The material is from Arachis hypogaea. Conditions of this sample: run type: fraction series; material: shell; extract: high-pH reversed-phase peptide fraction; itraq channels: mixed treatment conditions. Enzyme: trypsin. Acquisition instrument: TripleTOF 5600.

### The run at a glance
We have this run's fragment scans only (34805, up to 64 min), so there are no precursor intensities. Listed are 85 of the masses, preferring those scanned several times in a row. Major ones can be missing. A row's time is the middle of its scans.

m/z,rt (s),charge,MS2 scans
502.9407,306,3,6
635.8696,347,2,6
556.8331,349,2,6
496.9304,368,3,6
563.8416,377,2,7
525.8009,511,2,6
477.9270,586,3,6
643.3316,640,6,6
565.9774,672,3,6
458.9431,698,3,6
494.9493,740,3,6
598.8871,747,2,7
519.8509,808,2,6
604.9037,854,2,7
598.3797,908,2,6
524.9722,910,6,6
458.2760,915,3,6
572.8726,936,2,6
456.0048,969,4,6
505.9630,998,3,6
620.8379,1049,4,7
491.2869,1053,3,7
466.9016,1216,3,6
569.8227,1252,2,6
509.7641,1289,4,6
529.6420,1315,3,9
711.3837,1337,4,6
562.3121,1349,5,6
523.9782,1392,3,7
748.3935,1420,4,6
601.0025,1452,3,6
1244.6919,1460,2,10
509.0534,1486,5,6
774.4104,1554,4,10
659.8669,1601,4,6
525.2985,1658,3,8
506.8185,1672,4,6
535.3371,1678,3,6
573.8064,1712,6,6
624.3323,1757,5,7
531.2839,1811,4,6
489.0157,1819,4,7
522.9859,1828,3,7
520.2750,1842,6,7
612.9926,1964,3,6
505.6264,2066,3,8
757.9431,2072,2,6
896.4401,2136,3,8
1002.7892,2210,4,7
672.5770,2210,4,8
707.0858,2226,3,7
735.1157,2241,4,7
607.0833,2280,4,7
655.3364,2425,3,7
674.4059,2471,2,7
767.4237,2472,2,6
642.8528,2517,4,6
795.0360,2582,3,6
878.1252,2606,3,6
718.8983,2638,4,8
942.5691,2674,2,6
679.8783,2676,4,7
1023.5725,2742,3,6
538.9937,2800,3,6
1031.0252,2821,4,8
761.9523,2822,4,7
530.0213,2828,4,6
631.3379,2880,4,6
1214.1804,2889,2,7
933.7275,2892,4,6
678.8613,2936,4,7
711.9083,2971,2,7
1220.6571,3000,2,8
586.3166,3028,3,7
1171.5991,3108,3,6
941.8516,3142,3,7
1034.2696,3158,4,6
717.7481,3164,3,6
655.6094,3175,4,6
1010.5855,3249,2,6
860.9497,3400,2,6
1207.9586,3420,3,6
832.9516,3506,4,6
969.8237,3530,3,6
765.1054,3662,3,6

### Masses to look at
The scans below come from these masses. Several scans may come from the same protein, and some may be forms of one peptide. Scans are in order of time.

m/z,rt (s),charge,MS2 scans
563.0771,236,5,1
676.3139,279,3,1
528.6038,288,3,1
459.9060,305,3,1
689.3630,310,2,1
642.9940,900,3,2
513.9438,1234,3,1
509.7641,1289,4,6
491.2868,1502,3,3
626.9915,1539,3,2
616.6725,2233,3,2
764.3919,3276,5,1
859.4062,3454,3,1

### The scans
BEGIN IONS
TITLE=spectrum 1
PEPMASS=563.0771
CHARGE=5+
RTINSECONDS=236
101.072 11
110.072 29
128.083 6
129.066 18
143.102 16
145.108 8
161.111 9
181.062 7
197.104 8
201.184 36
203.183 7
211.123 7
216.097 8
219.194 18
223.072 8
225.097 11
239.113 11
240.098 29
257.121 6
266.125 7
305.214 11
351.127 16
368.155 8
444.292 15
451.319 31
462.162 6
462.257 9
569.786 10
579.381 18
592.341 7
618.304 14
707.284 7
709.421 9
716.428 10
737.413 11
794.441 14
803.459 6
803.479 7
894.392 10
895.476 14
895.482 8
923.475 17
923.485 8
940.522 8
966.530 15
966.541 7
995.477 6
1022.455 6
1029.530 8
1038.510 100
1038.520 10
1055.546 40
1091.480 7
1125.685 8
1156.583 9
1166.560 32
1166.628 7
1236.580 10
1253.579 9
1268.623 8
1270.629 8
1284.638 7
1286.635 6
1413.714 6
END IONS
Top candidate: (itraq8)-RFEGEDQSQQQQQDSHQK(itraq8) (prob. 99%)
Matched peaks: 451.319 = y1, 579.381 = y2, 716.428 = y3, 803.459 = y4, 737.413 = b3, 794.441 = b4, 923.485 = b5, 1038.520 = b6, 1166.560 = b7, 1253.579 = b8, 1029.530 = y6-NH3, 1156.583 = y7-H2O, 1284.638 = y8-H2O, 1413.714 = y9-NH3, 1236.580 = b8-NH3, 618.304 = b8-H2O²⁺, 709.421 = a3, 101.072 = immonium Q, 110.072 = immonium H, 305.214 = whole tag

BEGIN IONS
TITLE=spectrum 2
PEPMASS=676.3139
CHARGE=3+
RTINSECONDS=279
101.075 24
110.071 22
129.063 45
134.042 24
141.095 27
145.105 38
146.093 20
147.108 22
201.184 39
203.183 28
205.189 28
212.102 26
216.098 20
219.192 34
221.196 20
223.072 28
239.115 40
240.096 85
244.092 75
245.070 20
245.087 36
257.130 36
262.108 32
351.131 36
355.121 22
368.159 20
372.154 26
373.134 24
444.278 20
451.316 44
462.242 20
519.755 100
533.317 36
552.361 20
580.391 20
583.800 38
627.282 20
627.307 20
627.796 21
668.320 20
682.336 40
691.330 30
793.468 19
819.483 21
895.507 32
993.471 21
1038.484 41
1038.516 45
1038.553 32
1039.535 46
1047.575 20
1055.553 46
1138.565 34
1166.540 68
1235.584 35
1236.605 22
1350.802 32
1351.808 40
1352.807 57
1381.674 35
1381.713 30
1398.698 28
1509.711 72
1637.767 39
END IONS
Top candidate: (itraq8)-RFEGEDQSQQQQQD (prob. 99%)
Matched peaks: 262.108 = y2, 462.242 = b5²⁺, 1038.516 = b6, 519.755 = b6²⁺, 583.800 = b7²⁺, 627.307 = b8²⁺, 1381.674 = b9, 691.330 = b9²⁺, 1509.711 = b10, 1637.767 = b11, 244.092 = y2-H2O, 372.154 = y3-H2O, 373.134 = y3-NH3, 1235.584 = b8-H2O, 682.336 = b9-H2O²⁺, 580.391 = a2

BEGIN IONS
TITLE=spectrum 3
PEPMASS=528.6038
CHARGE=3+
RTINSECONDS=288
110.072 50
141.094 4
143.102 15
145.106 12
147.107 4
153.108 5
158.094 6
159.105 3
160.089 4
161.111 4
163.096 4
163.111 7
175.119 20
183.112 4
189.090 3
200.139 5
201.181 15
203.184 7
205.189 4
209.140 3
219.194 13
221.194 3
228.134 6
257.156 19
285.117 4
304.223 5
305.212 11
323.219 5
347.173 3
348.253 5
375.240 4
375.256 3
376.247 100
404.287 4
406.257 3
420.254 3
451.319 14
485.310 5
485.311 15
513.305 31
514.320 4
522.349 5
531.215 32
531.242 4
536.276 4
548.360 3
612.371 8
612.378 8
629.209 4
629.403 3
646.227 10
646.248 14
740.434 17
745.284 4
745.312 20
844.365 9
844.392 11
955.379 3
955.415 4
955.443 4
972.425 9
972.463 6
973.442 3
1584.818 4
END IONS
Top candidate: (itraq8)-AHVQVVDSN(-nh3)GDR (prob. 70%)
Matched peaks: 175.119 = y1, 347.173 = y3, 531.215 = y5, 646.248 = y6, 745.312 = y7, 844.392 = y8, 972.425 = y9, 376.247 = b1, 513.305 = b2, 257.156 = b2²⁺, 612.378 = b3, 740.434 = b4, 420.254 = b5²⁺, 158.094 = y1-NH3, 629.209 = y6-NH3, 955.415 = y9-NH3, 348.253 = a1, 485.311 = a2, 200.139 = internal-VQ-CO, 228.134 = internal-VQ, 110.072 = immonium H, 305.212 = whole tag

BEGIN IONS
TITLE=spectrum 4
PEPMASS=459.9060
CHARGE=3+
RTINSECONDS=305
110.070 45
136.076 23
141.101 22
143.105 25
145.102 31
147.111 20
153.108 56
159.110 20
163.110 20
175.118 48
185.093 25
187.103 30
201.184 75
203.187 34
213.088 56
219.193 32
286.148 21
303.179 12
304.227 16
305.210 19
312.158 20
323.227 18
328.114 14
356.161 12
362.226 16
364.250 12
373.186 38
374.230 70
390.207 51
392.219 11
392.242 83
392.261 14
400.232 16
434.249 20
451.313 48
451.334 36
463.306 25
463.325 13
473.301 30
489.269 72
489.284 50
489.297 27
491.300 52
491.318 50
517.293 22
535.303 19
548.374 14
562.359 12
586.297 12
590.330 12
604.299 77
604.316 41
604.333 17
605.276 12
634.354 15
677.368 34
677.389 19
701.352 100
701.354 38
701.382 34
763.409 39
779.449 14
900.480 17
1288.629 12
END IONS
Top candidate: (itraq8)-SVADPDVSQR (prob. 99%)
Matched peaks: 175.118 = y1, 303.179 = y2, 390.207 = y3, 489.284 = y4, 604.299 = y5, 701.354 = y6, 392.242 = b1, 491.318 = b2, 562.359 = b3, 677.368 = b4, 286.148 = y2-NH3, 373.186 = y3-NH3, 586.297 = y5-H2O, 473.301 = b2-H2O, 364.250 = a1, 463.325 = a2, 328.114 = internal-DPD, 305.210 = whole tag

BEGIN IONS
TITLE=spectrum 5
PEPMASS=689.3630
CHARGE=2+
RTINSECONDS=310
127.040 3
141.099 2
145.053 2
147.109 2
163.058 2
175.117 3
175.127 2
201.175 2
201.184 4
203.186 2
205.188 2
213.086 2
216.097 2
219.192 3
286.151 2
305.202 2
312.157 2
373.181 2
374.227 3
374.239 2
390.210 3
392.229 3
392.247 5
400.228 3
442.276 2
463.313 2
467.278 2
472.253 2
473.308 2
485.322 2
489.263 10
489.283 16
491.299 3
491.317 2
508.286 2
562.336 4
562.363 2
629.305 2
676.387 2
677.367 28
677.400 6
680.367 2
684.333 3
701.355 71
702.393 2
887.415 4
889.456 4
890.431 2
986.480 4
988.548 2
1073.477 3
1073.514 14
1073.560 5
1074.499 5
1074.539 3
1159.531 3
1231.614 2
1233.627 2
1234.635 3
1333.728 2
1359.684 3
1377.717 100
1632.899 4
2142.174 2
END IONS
The same neutral mass as scan 4, in a different charge state and at about the same time. Shared peaks include scan 4's b1, b2, b4, y1, y3, y4 and y6.
Top candidate: (itraq8)-SVADPDVSQR (prob. 99%)
Matched peaks: 175.117 = y1, 390.210 = y3, 489.283 = y4, 701.355 = y6, 887.415 = y8, 986.480 = y9, 392.247 = b1, 491.317 = b2, 677.367 = b4, 889.456 = b6, 286.151 = y2-NH3, 373.181 = y3-NH3, 472.253 = y4-NH3, 684.333 = y6-NH3, 473.308 = b2-H2O, 463.313 = a2, 680.367 = precursor-H2O²⁺, 1377.717 = precursor, 312.157 = internal-PDV

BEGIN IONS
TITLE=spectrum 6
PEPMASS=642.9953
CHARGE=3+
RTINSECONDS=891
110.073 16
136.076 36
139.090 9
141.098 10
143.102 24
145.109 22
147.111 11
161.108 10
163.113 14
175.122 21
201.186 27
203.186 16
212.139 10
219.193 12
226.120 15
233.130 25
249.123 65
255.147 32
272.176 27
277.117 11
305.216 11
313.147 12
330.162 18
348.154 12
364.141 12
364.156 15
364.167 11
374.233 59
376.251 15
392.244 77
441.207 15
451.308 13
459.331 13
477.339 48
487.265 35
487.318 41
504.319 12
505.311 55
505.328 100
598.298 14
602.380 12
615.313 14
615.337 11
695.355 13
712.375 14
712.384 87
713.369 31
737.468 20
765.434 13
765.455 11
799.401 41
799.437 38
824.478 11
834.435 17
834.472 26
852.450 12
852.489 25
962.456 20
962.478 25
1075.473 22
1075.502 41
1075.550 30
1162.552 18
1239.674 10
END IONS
Top candidate: (itraq8)-SLPYSP(ox)YSPQSQPR (prob. 90%)
Matched peaks: 272.176 = y2, 487.265 = y4, 615.313 = y5, 712.375 = y6, 799.401 = y7, 962.478 = y8, 1075.502 = y9, 1162.552 = y10, 392.244 = b1, 505.328 = b2, 602.380 = b3, 765.455 = b4, 852.489 = b5, 255.147 = y2-NH3, 598.298 = y5-NH3, 695.355 = y6-NH3, 487.318 = b2-H2O, 834.472 = b5-H2O, 477.339 = a2, 824.478 = a5, 226.120 = internal-PQ, 249.123 = internal-P(ox)Y-CO, 277.117 = internal-P(ox)Y, 348.154 = internal-PYS, 136.076 = immonium Y, 305.216 = whole tag

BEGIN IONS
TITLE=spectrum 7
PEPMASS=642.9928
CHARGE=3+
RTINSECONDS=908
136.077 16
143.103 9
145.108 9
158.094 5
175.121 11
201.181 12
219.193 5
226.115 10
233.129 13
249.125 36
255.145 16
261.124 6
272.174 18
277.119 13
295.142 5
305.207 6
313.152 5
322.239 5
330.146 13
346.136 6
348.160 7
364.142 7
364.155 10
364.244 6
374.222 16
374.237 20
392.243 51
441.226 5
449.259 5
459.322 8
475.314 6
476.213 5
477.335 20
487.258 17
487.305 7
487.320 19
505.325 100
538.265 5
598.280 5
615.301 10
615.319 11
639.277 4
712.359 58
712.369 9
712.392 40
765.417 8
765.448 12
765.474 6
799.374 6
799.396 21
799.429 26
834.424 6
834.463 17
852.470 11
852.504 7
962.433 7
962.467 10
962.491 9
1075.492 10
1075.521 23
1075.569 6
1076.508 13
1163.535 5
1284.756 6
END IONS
The same precursor as scan 6 and at about the same time. Shared peaks include scan 6's b5, y2, y4, y5, y6, y7, y8 and y9.
Top candidate: (itraq8)-SLPYSP(ox)YSPQSQPR (prob. 90%)
Matched peaks: 175.121 = y1, 272.174 = y2, 487.258 = y4, 615.319 = y5, 712.369 = y6, 799.396 = y7, 962.467 = y8, 1075.521 = y9, 538.265 = y9²⁺, 392.243 = b1, 505.325 = b2, 765.448 = b4, 852.470 = b5, 158.094 = y1-NH3, 255.145 = y2-NH3, 487.320 = b2-H2O, 834.463 = b5-H2O, 364.244 = a1, 477.335 = a2, 233.129 = internal-PY-CO, 249.125 = internal-P(ox)Y-CO, 261.124 = internal-PY, 277.119 = internal-P(ox)Y, 295.142 = internal-SPQ-H2O, 313.152 = internal-SPQ, 476.213 = internal-YSPQ, 136.077 = immonium Y

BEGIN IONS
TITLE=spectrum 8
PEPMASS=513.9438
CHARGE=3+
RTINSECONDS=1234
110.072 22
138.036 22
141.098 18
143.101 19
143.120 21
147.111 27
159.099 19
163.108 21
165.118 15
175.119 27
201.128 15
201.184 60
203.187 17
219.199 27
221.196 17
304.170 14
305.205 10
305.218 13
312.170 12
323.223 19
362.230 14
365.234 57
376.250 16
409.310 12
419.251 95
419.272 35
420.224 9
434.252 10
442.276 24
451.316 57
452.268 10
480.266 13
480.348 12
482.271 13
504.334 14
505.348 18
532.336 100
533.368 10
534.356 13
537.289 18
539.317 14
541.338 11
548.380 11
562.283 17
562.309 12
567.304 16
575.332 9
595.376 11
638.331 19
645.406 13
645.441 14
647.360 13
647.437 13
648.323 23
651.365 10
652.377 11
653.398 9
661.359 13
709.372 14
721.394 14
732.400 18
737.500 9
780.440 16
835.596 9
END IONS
Top candidate: (itraq8)-DFAAVAVGTTQR (prob. 65%)
Matched peaks: 175.119 = y1, 562.283 = y5, 661.359 = y6, 732.400 = y7, 567.304 = b2, 638.331 = b3, 709.372 = b4, 539.317 = a2

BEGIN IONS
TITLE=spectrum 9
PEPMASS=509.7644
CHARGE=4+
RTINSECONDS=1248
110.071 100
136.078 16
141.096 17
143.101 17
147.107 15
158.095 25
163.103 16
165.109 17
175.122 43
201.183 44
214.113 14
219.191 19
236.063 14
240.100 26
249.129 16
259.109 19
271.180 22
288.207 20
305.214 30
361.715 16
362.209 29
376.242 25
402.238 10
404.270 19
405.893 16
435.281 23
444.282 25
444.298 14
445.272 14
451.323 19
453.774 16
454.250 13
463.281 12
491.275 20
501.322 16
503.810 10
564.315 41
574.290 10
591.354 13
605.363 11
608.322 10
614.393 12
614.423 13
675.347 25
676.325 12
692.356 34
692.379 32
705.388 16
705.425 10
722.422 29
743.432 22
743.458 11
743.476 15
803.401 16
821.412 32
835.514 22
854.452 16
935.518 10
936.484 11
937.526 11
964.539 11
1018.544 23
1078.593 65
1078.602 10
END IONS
Top candidate: (itraq8)-RFNLAGN(deam)HEQEFLR (prob. 95%)
Matched peaks: 175.122 = y1, 288.207 = y2, 564.315 = y4, 692.379 = y5, 821.412 = y6, 722.422 = b3, 361.715 = b3²⁺, 835.514 = b4, 453.774 = b5²⁺, 1078.593 = b7, 608.322 = b8²⁺, 405.893 = b8³⁺, 158.095 = y1-NH3, 271.180 = y2-NH3, 675.347 = y5-NH3, 803.401 = y6-H2O, 591.354 = b2-NH3, 705.388 = b3-NH3, 445.272 = b5-NH3²⁺, 110.071 = immonium H, 305.214 = whole tag

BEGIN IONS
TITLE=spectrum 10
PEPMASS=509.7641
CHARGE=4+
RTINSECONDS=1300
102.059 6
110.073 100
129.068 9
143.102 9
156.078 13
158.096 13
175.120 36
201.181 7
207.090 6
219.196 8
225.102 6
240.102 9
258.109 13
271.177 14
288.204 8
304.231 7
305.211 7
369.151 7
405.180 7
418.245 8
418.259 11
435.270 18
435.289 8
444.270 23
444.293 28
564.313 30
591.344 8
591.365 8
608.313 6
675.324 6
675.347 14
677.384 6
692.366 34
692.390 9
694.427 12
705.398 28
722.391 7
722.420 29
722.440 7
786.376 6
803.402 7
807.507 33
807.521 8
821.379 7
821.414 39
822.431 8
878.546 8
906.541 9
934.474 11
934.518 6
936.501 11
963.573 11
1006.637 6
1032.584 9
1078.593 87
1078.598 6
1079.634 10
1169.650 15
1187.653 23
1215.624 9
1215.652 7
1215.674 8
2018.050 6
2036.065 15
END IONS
The same precursor as scan 9. The peaks in common include scan 9's b3, b7, y1, y2, y4, y5 and y6.
Top candidate: (itraq8)-RFNLAGN(deam)HEQEFLR (prob. 90%)
Matched peaks: 175.120 = y1, 288.204 = y2, 435.270 = y3, 564.313 = y4, 692.366 = y5, 821.414 = y6, 722.420 = b3, 418.259 = b4²⁺, 906.541 = b5, 963.573 = b6, 1078.593 = b7, 1215.652 = b8, 271.177 = y2-NH3, 418.245 = y3-NH3, 675.347 = y5-NH3, 803.402 = y6-H2O, 591.365 = b2-NH3, 705.398 = b3-NH3, 694.427 = a3, 878.546 = a5, 1187.653 = a8, 2036.065 = precursor, 258.109 = internal-EQ, 110.073 = immonium H, 305.211 = whole tag

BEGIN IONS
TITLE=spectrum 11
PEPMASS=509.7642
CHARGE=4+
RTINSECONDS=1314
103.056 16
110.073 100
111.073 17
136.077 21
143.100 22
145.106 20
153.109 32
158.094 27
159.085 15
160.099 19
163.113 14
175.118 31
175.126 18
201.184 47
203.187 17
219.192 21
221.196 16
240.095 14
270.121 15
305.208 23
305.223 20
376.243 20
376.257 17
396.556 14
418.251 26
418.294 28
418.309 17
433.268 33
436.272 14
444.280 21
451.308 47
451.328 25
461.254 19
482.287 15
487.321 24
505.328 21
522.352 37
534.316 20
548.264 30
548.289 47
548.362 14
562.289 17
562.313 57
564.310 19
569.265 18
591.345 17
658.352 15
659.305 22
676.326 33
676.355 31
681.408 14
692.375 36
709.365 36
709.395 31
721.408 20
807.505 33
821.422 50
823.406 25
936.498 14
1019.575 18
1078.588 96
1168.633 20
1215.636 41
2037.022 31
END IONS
The same precursor as scan 10 and at about the same time. Recurring here: scan 10's b4²⁺, b7, b8, y1, y4, y5 and y6.
Top candidate: (itraq8)-RFNLAGN(deam)HEQEFLR (prob. 95%)
Matched peaks: 175.118 = y1, 564.310 = y4, 692.375 = y5, 821.422 = y6, 418.251 = b4²⁺, 482.287 = b6²⁺, 1078.588 = b7, 1215.636 = b8, 158.094 = y1-NH3, 591.345 = b2-NH3, 110.073 = immonium H

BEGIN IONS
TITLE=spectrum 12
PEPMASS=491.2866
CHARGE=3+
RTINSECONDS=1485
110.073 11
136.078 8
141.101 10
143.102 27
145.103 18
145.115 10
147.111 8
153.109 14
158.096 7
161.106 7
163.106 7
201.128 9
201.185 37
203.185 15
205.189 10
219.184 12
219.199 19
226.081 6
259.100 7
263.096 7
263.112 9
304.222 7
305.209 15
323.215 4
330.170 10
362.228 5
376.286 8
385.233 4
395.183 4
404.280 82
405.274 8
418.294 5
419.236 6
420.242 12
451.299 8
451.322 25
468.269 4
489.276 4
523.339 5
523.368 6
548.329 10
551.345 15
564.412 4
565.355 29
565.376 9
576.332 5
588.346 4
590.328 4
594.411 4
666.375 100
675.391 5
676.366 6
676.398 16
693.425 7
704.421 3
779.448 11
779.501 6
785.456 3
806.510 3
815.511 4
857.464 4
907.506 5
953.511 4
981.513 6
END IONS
Top candidate: (itraq8)-VFDLQNK(itraq8) (prob. 95%)
Matched peaks: 451.322 = y1, 565.355 = y2, 693.425 = y3, 806.510 = y4, 404.280 = b1, 551.345 = b2, 666.375 = b3, 779.448 = b4, 907.506 = b5, 548.329 = y2-NH3, 676.398 = y3-NH3, 376.286 = a1, 305.209 = whole tag

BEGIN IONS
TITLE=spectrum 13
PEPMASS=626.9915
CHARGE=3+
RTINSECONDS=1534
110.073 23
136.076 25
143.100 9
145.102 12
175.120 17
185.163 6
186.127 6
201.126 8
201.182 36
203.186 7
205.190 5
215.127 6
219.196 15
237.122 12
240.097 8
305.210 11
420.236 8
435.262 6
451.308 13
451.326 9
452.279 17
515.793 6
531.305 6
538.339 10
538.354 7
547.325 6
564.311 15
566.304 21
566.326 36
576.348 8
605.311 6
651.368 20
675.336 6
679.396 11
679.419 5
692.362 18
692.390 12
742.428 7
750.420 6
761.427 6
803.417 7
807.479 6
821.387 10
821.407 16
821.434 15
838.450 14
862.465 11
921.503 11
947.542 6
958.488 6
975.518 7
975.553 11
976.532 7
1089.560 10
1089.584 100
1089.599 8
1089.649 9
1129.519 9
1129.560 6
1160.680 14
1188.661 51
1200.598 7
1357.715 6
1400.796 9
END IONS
Compared with scan 10, the neutral mass is about 157.07 Da lighter. Recurring here: that scan's y1, y4, y5 and y6. Moved by the same mass: scan 10's b7 to 921.503 (b6 here).
Top candidate: (itraq8)-FNLAGNHEQEFLR (prob. 99%)
Matched peaks: 175.120 = y1, 564.311 = y4, 692.362 = y5, 821.407 = y6, 958.488 = y7, 1129.519 = y9, 1200.598 = y10, 452.279 = b1, 566.326 = b2, 679.419 = b3, 807.479 = b5, 921.503 = b6, 675.336 = y5-NH3, 803.417 = y6-H2O, 538.339 = a2, 110.073 = immonium H, 305.210 = whole tag
Probable second peptide in the scan: (itraq8)-RDGQTLNVLVTYDANSK(itraq8) [z=4] - 862.465 = b5, 975.553 = b6, 1089.599 = b7, 1188.661 = b8

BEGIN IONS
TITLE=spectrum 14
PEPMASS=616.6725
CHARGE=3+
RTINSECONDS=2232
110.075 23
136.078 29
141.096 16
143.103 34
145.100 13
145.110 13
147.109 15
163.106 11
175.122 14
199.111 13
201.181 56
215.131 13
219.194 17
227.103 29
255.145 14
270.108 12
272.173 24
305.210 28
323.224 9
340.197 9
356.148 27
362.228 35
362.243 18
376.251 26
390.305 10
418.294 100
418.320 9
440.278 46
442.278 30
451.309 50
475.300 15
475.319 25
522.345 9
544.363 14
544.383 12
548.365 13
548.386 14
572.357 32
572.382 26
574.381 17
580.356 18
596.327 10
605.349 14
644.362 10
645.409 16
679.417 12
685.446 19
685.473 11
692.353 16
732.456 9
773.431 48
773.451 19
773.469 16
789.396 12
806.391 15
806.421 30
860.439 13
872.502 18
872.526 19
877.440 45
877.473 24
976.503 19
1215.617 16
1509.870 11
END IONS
Top candidate: (itraq8)-LPEEVVANSYGLPR (prob. 99%)
Matched peaks: 175.122 = y1, 272.173 = y2, 442.278 = y4, 605.349 = y5, 806.421 = y7, 877.440 = y8, 976.503 = y9, 418.294 = b1, 773.431 = b4, 872.502 = b5, 255.145 = y2-NH3, 789.396 = y7-NH3, 860.439 = y8-NH3, 390.305 = a1, 356.148 = internal-PEE, 136.078 = immonium Y, 305.210 = whole tag

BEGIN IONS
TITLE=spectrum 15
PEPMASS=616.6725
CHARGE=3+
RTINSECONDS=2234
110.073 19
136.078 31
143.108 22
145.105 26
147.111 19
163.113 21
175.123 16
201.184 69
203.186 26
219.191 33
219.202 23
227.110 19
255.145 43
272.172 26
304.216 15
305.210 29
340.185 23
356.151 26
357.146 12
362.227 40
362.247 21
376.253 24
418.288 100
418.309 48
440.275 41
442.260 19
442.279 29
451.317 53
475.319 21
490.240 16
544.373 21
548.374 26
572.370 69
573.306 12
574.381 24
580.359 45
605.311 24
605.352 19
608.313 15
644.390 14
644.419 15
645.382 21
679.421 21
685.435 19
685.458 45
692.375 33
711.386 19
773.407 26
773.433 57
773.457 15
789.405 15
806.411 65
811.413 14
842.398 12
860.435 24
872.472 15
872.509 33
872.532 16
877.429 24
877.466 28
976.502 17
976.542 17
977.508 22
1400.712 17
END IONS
Same precursor as scan 14 and at about the same time. Shared peaks include scan 14's b4, b5, y2, y4, y5, y7 and y9.
Top candidate: (itraq8)-LPEEVVANSYGLPR (prob. 99%)
Matched peaks: 272.172 = y2, 442.279 = y4, 605.352 = y5, 692.375 = y6, 806.411 = y7, 877.466 = y8, 976.502 = y9, 644.390 = b3, 773.433 = b4, 872.509 = b5, 255.145 = y2-NH3, 860.435 = y8-NH3, 136.078 = immonium Y

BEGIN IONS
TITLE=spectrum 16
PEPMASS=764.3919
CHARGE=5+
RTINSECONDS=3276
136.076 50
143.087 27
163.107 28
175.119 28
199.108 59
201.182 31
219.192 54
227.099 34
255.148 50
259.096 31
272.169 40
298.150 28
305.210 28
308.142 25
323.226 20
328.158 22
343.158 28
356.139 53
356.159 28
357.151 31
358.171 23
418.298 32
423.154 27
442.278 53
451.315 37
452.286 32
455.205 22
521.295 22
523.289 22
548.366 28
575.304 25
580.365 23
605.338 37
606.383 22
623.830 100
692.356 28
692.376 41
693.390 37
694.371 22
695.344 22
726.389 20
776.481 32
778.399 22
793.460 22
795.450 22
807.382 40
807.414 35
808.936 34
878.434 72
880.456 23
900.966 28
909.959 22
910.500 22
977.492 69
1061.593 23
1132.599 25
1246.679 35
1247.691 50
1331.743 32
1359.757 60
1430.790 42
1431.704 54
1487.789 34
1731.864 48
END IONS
Relative to scan 14, the neutral mass is about 1969.93 Da heavier. The peaks in common include that scan's y1, y2, y4 and y5.
Top candidate: (itraq8)-TDSRPSIANLAGEN(deam)SIIDNLPEEVVAN(deam)SYGLPR (prob. 85%); alternatively (itraq8)-TDSRPSIANLAGENSIIDNLPEEVVAN(deam)SYGLPR at M+1 (prob. 10%)
Matched peaks for the leading candidate: 175.119 = y1, 272.169 = y2, 442.278 = y4, 605.338 = y5, 692.376 = y6, 807.414 = y7, 878.434 = y8, 977.492 = y9, 1431.704 = y13, 521.295 = b2, 1061.593 = b7, 1246.679 = b9, 623.830 = b9²⁺, 1359.757 = b10, 1430.790 = b11, 1487.789 = b12, 808.936 = b13²⁺, 1731.864 = b14, 909.959 = b15²⁺, 255.148 = y2-NH3, 900.966 = b15-H2O²⁺, 343.158 = internal-IDN, 136.076 = immonium Y, 305.210 = whole tag, 1247.691 = b9 13C

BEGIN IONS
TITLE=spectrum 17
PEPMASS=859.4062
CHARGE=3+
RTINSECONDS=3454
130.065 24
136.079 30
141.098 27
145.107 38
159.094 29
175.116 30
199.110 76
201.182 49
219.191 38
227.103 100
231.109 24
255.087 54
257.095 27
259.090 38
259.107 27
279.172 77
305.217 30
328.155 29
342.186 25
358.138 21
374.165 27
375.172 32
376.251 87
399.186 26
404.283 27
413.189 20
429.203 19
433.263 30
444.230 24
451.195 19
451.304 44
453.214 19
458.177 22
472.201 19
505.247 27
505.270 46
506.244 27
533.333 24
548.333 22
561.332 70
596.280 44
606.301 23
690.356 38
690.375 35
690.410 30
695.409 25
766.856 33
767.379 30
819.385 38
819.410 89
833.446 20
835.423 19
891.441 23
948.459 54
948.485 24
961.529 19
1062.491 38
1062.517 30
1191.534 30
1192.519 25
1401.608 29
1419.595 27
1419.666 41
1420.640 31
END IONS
Top candidate: (itraq8)-AGQEEENEGGNIFSGFTPEFL (prob. 99%)
Matched peaks: 279.172 = y2, 505.270 = y4, 606.301 = y5, 376.251 = b1, 561.332 = b3, 690.375 = b4, 819.410 = b5, 948.459 = b6, 1062.491 = b7, 1191.534 = b8, 1401.608 = b11-H2O, 533.333 = a3, 358.138 = internal-NEGG

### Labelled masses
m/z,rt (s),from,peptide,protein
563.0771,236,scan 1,(itraq8)-RFEGEDQSQQQQQDSHQK(itraq8),Cupin type-1 domain-containing protein (A0A445CPR7)
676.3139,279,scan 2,(itraq8)-RFEGEDQSQQQQQD,Cupin type-1 domain-containing protein (A0A445CPR7)
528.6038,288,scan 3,(itraq8)-AHVQVVDSN(-nh3)GDR (uncertain),"Cupin type-1 domain-containing protein (A0A445CPR7) (or a close relative), if the peptide is right"
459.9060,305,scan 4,(itraq8)-SVADPDVSQR,RRM domain-containing protein (A0A445A3U6)
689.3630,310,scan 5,(itraq8)-SVADPDVSQR,RRM domain-containing protein (A0A445A3U6)
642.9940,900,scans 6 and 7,(itraq8)-SLPYSP(ox)YSPQSQPR,Cupin type-1 domain-containing protein (A0A445CPR7)
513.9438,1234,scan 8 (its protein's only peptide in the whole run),(itraq8)-DFAAVAVGTTQR (uncertain),"AAA+ ATPase domain-containing protein (A0A445B4U1), if the peptide is right (rests on one peptide)"
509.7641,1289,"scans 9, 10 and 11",(itraq8)-RFNLAGN(deam)HEQEFLR,Cupin type-1 domain-containing protein (A0A445CPR7)
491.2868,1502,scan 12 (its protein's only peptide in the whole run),(itraq8)-VFDLQNK(itraq8),Heat shock 70 kDa protein 17 (A0A445DKT8) (rests on one peptide)
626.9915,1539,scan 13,(itraq8)-FNLAGNHEQEFLR,Cupin type-1 domain-containing protein (A0A445CPR7)
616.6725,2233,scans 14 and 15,(itraq8)-LPEEVVANSYGLPR,Cupin type-1 domain-containing protein (A0A445CPR7)
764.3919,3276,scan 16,(itraq8)-TDSRPSIANLAGEN(deam)SIIDNLPEEVVAN(deam)SYGLPR,Cupin type-1 domain-containing protein (A0A445CPR7)
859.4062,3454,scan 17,(itraq8)-AGQEEENEGGNIFSGFTPEFL,Cupin type-1 domain-containing protein (A0A445CPR7)

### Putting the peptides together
- Scans 1, 2, 6, 7, 9, 10, 11, 13, 14, 15, 16 and 17: 8 peptides of Cupin type-1 domain-containing protein (Ahy_A06g027766, A0A445CPR7). These scans cover residues 130-147, 196-209, 218-231, 249-269 and 469-501 of its 528 residues. Scan 3 may belong here too.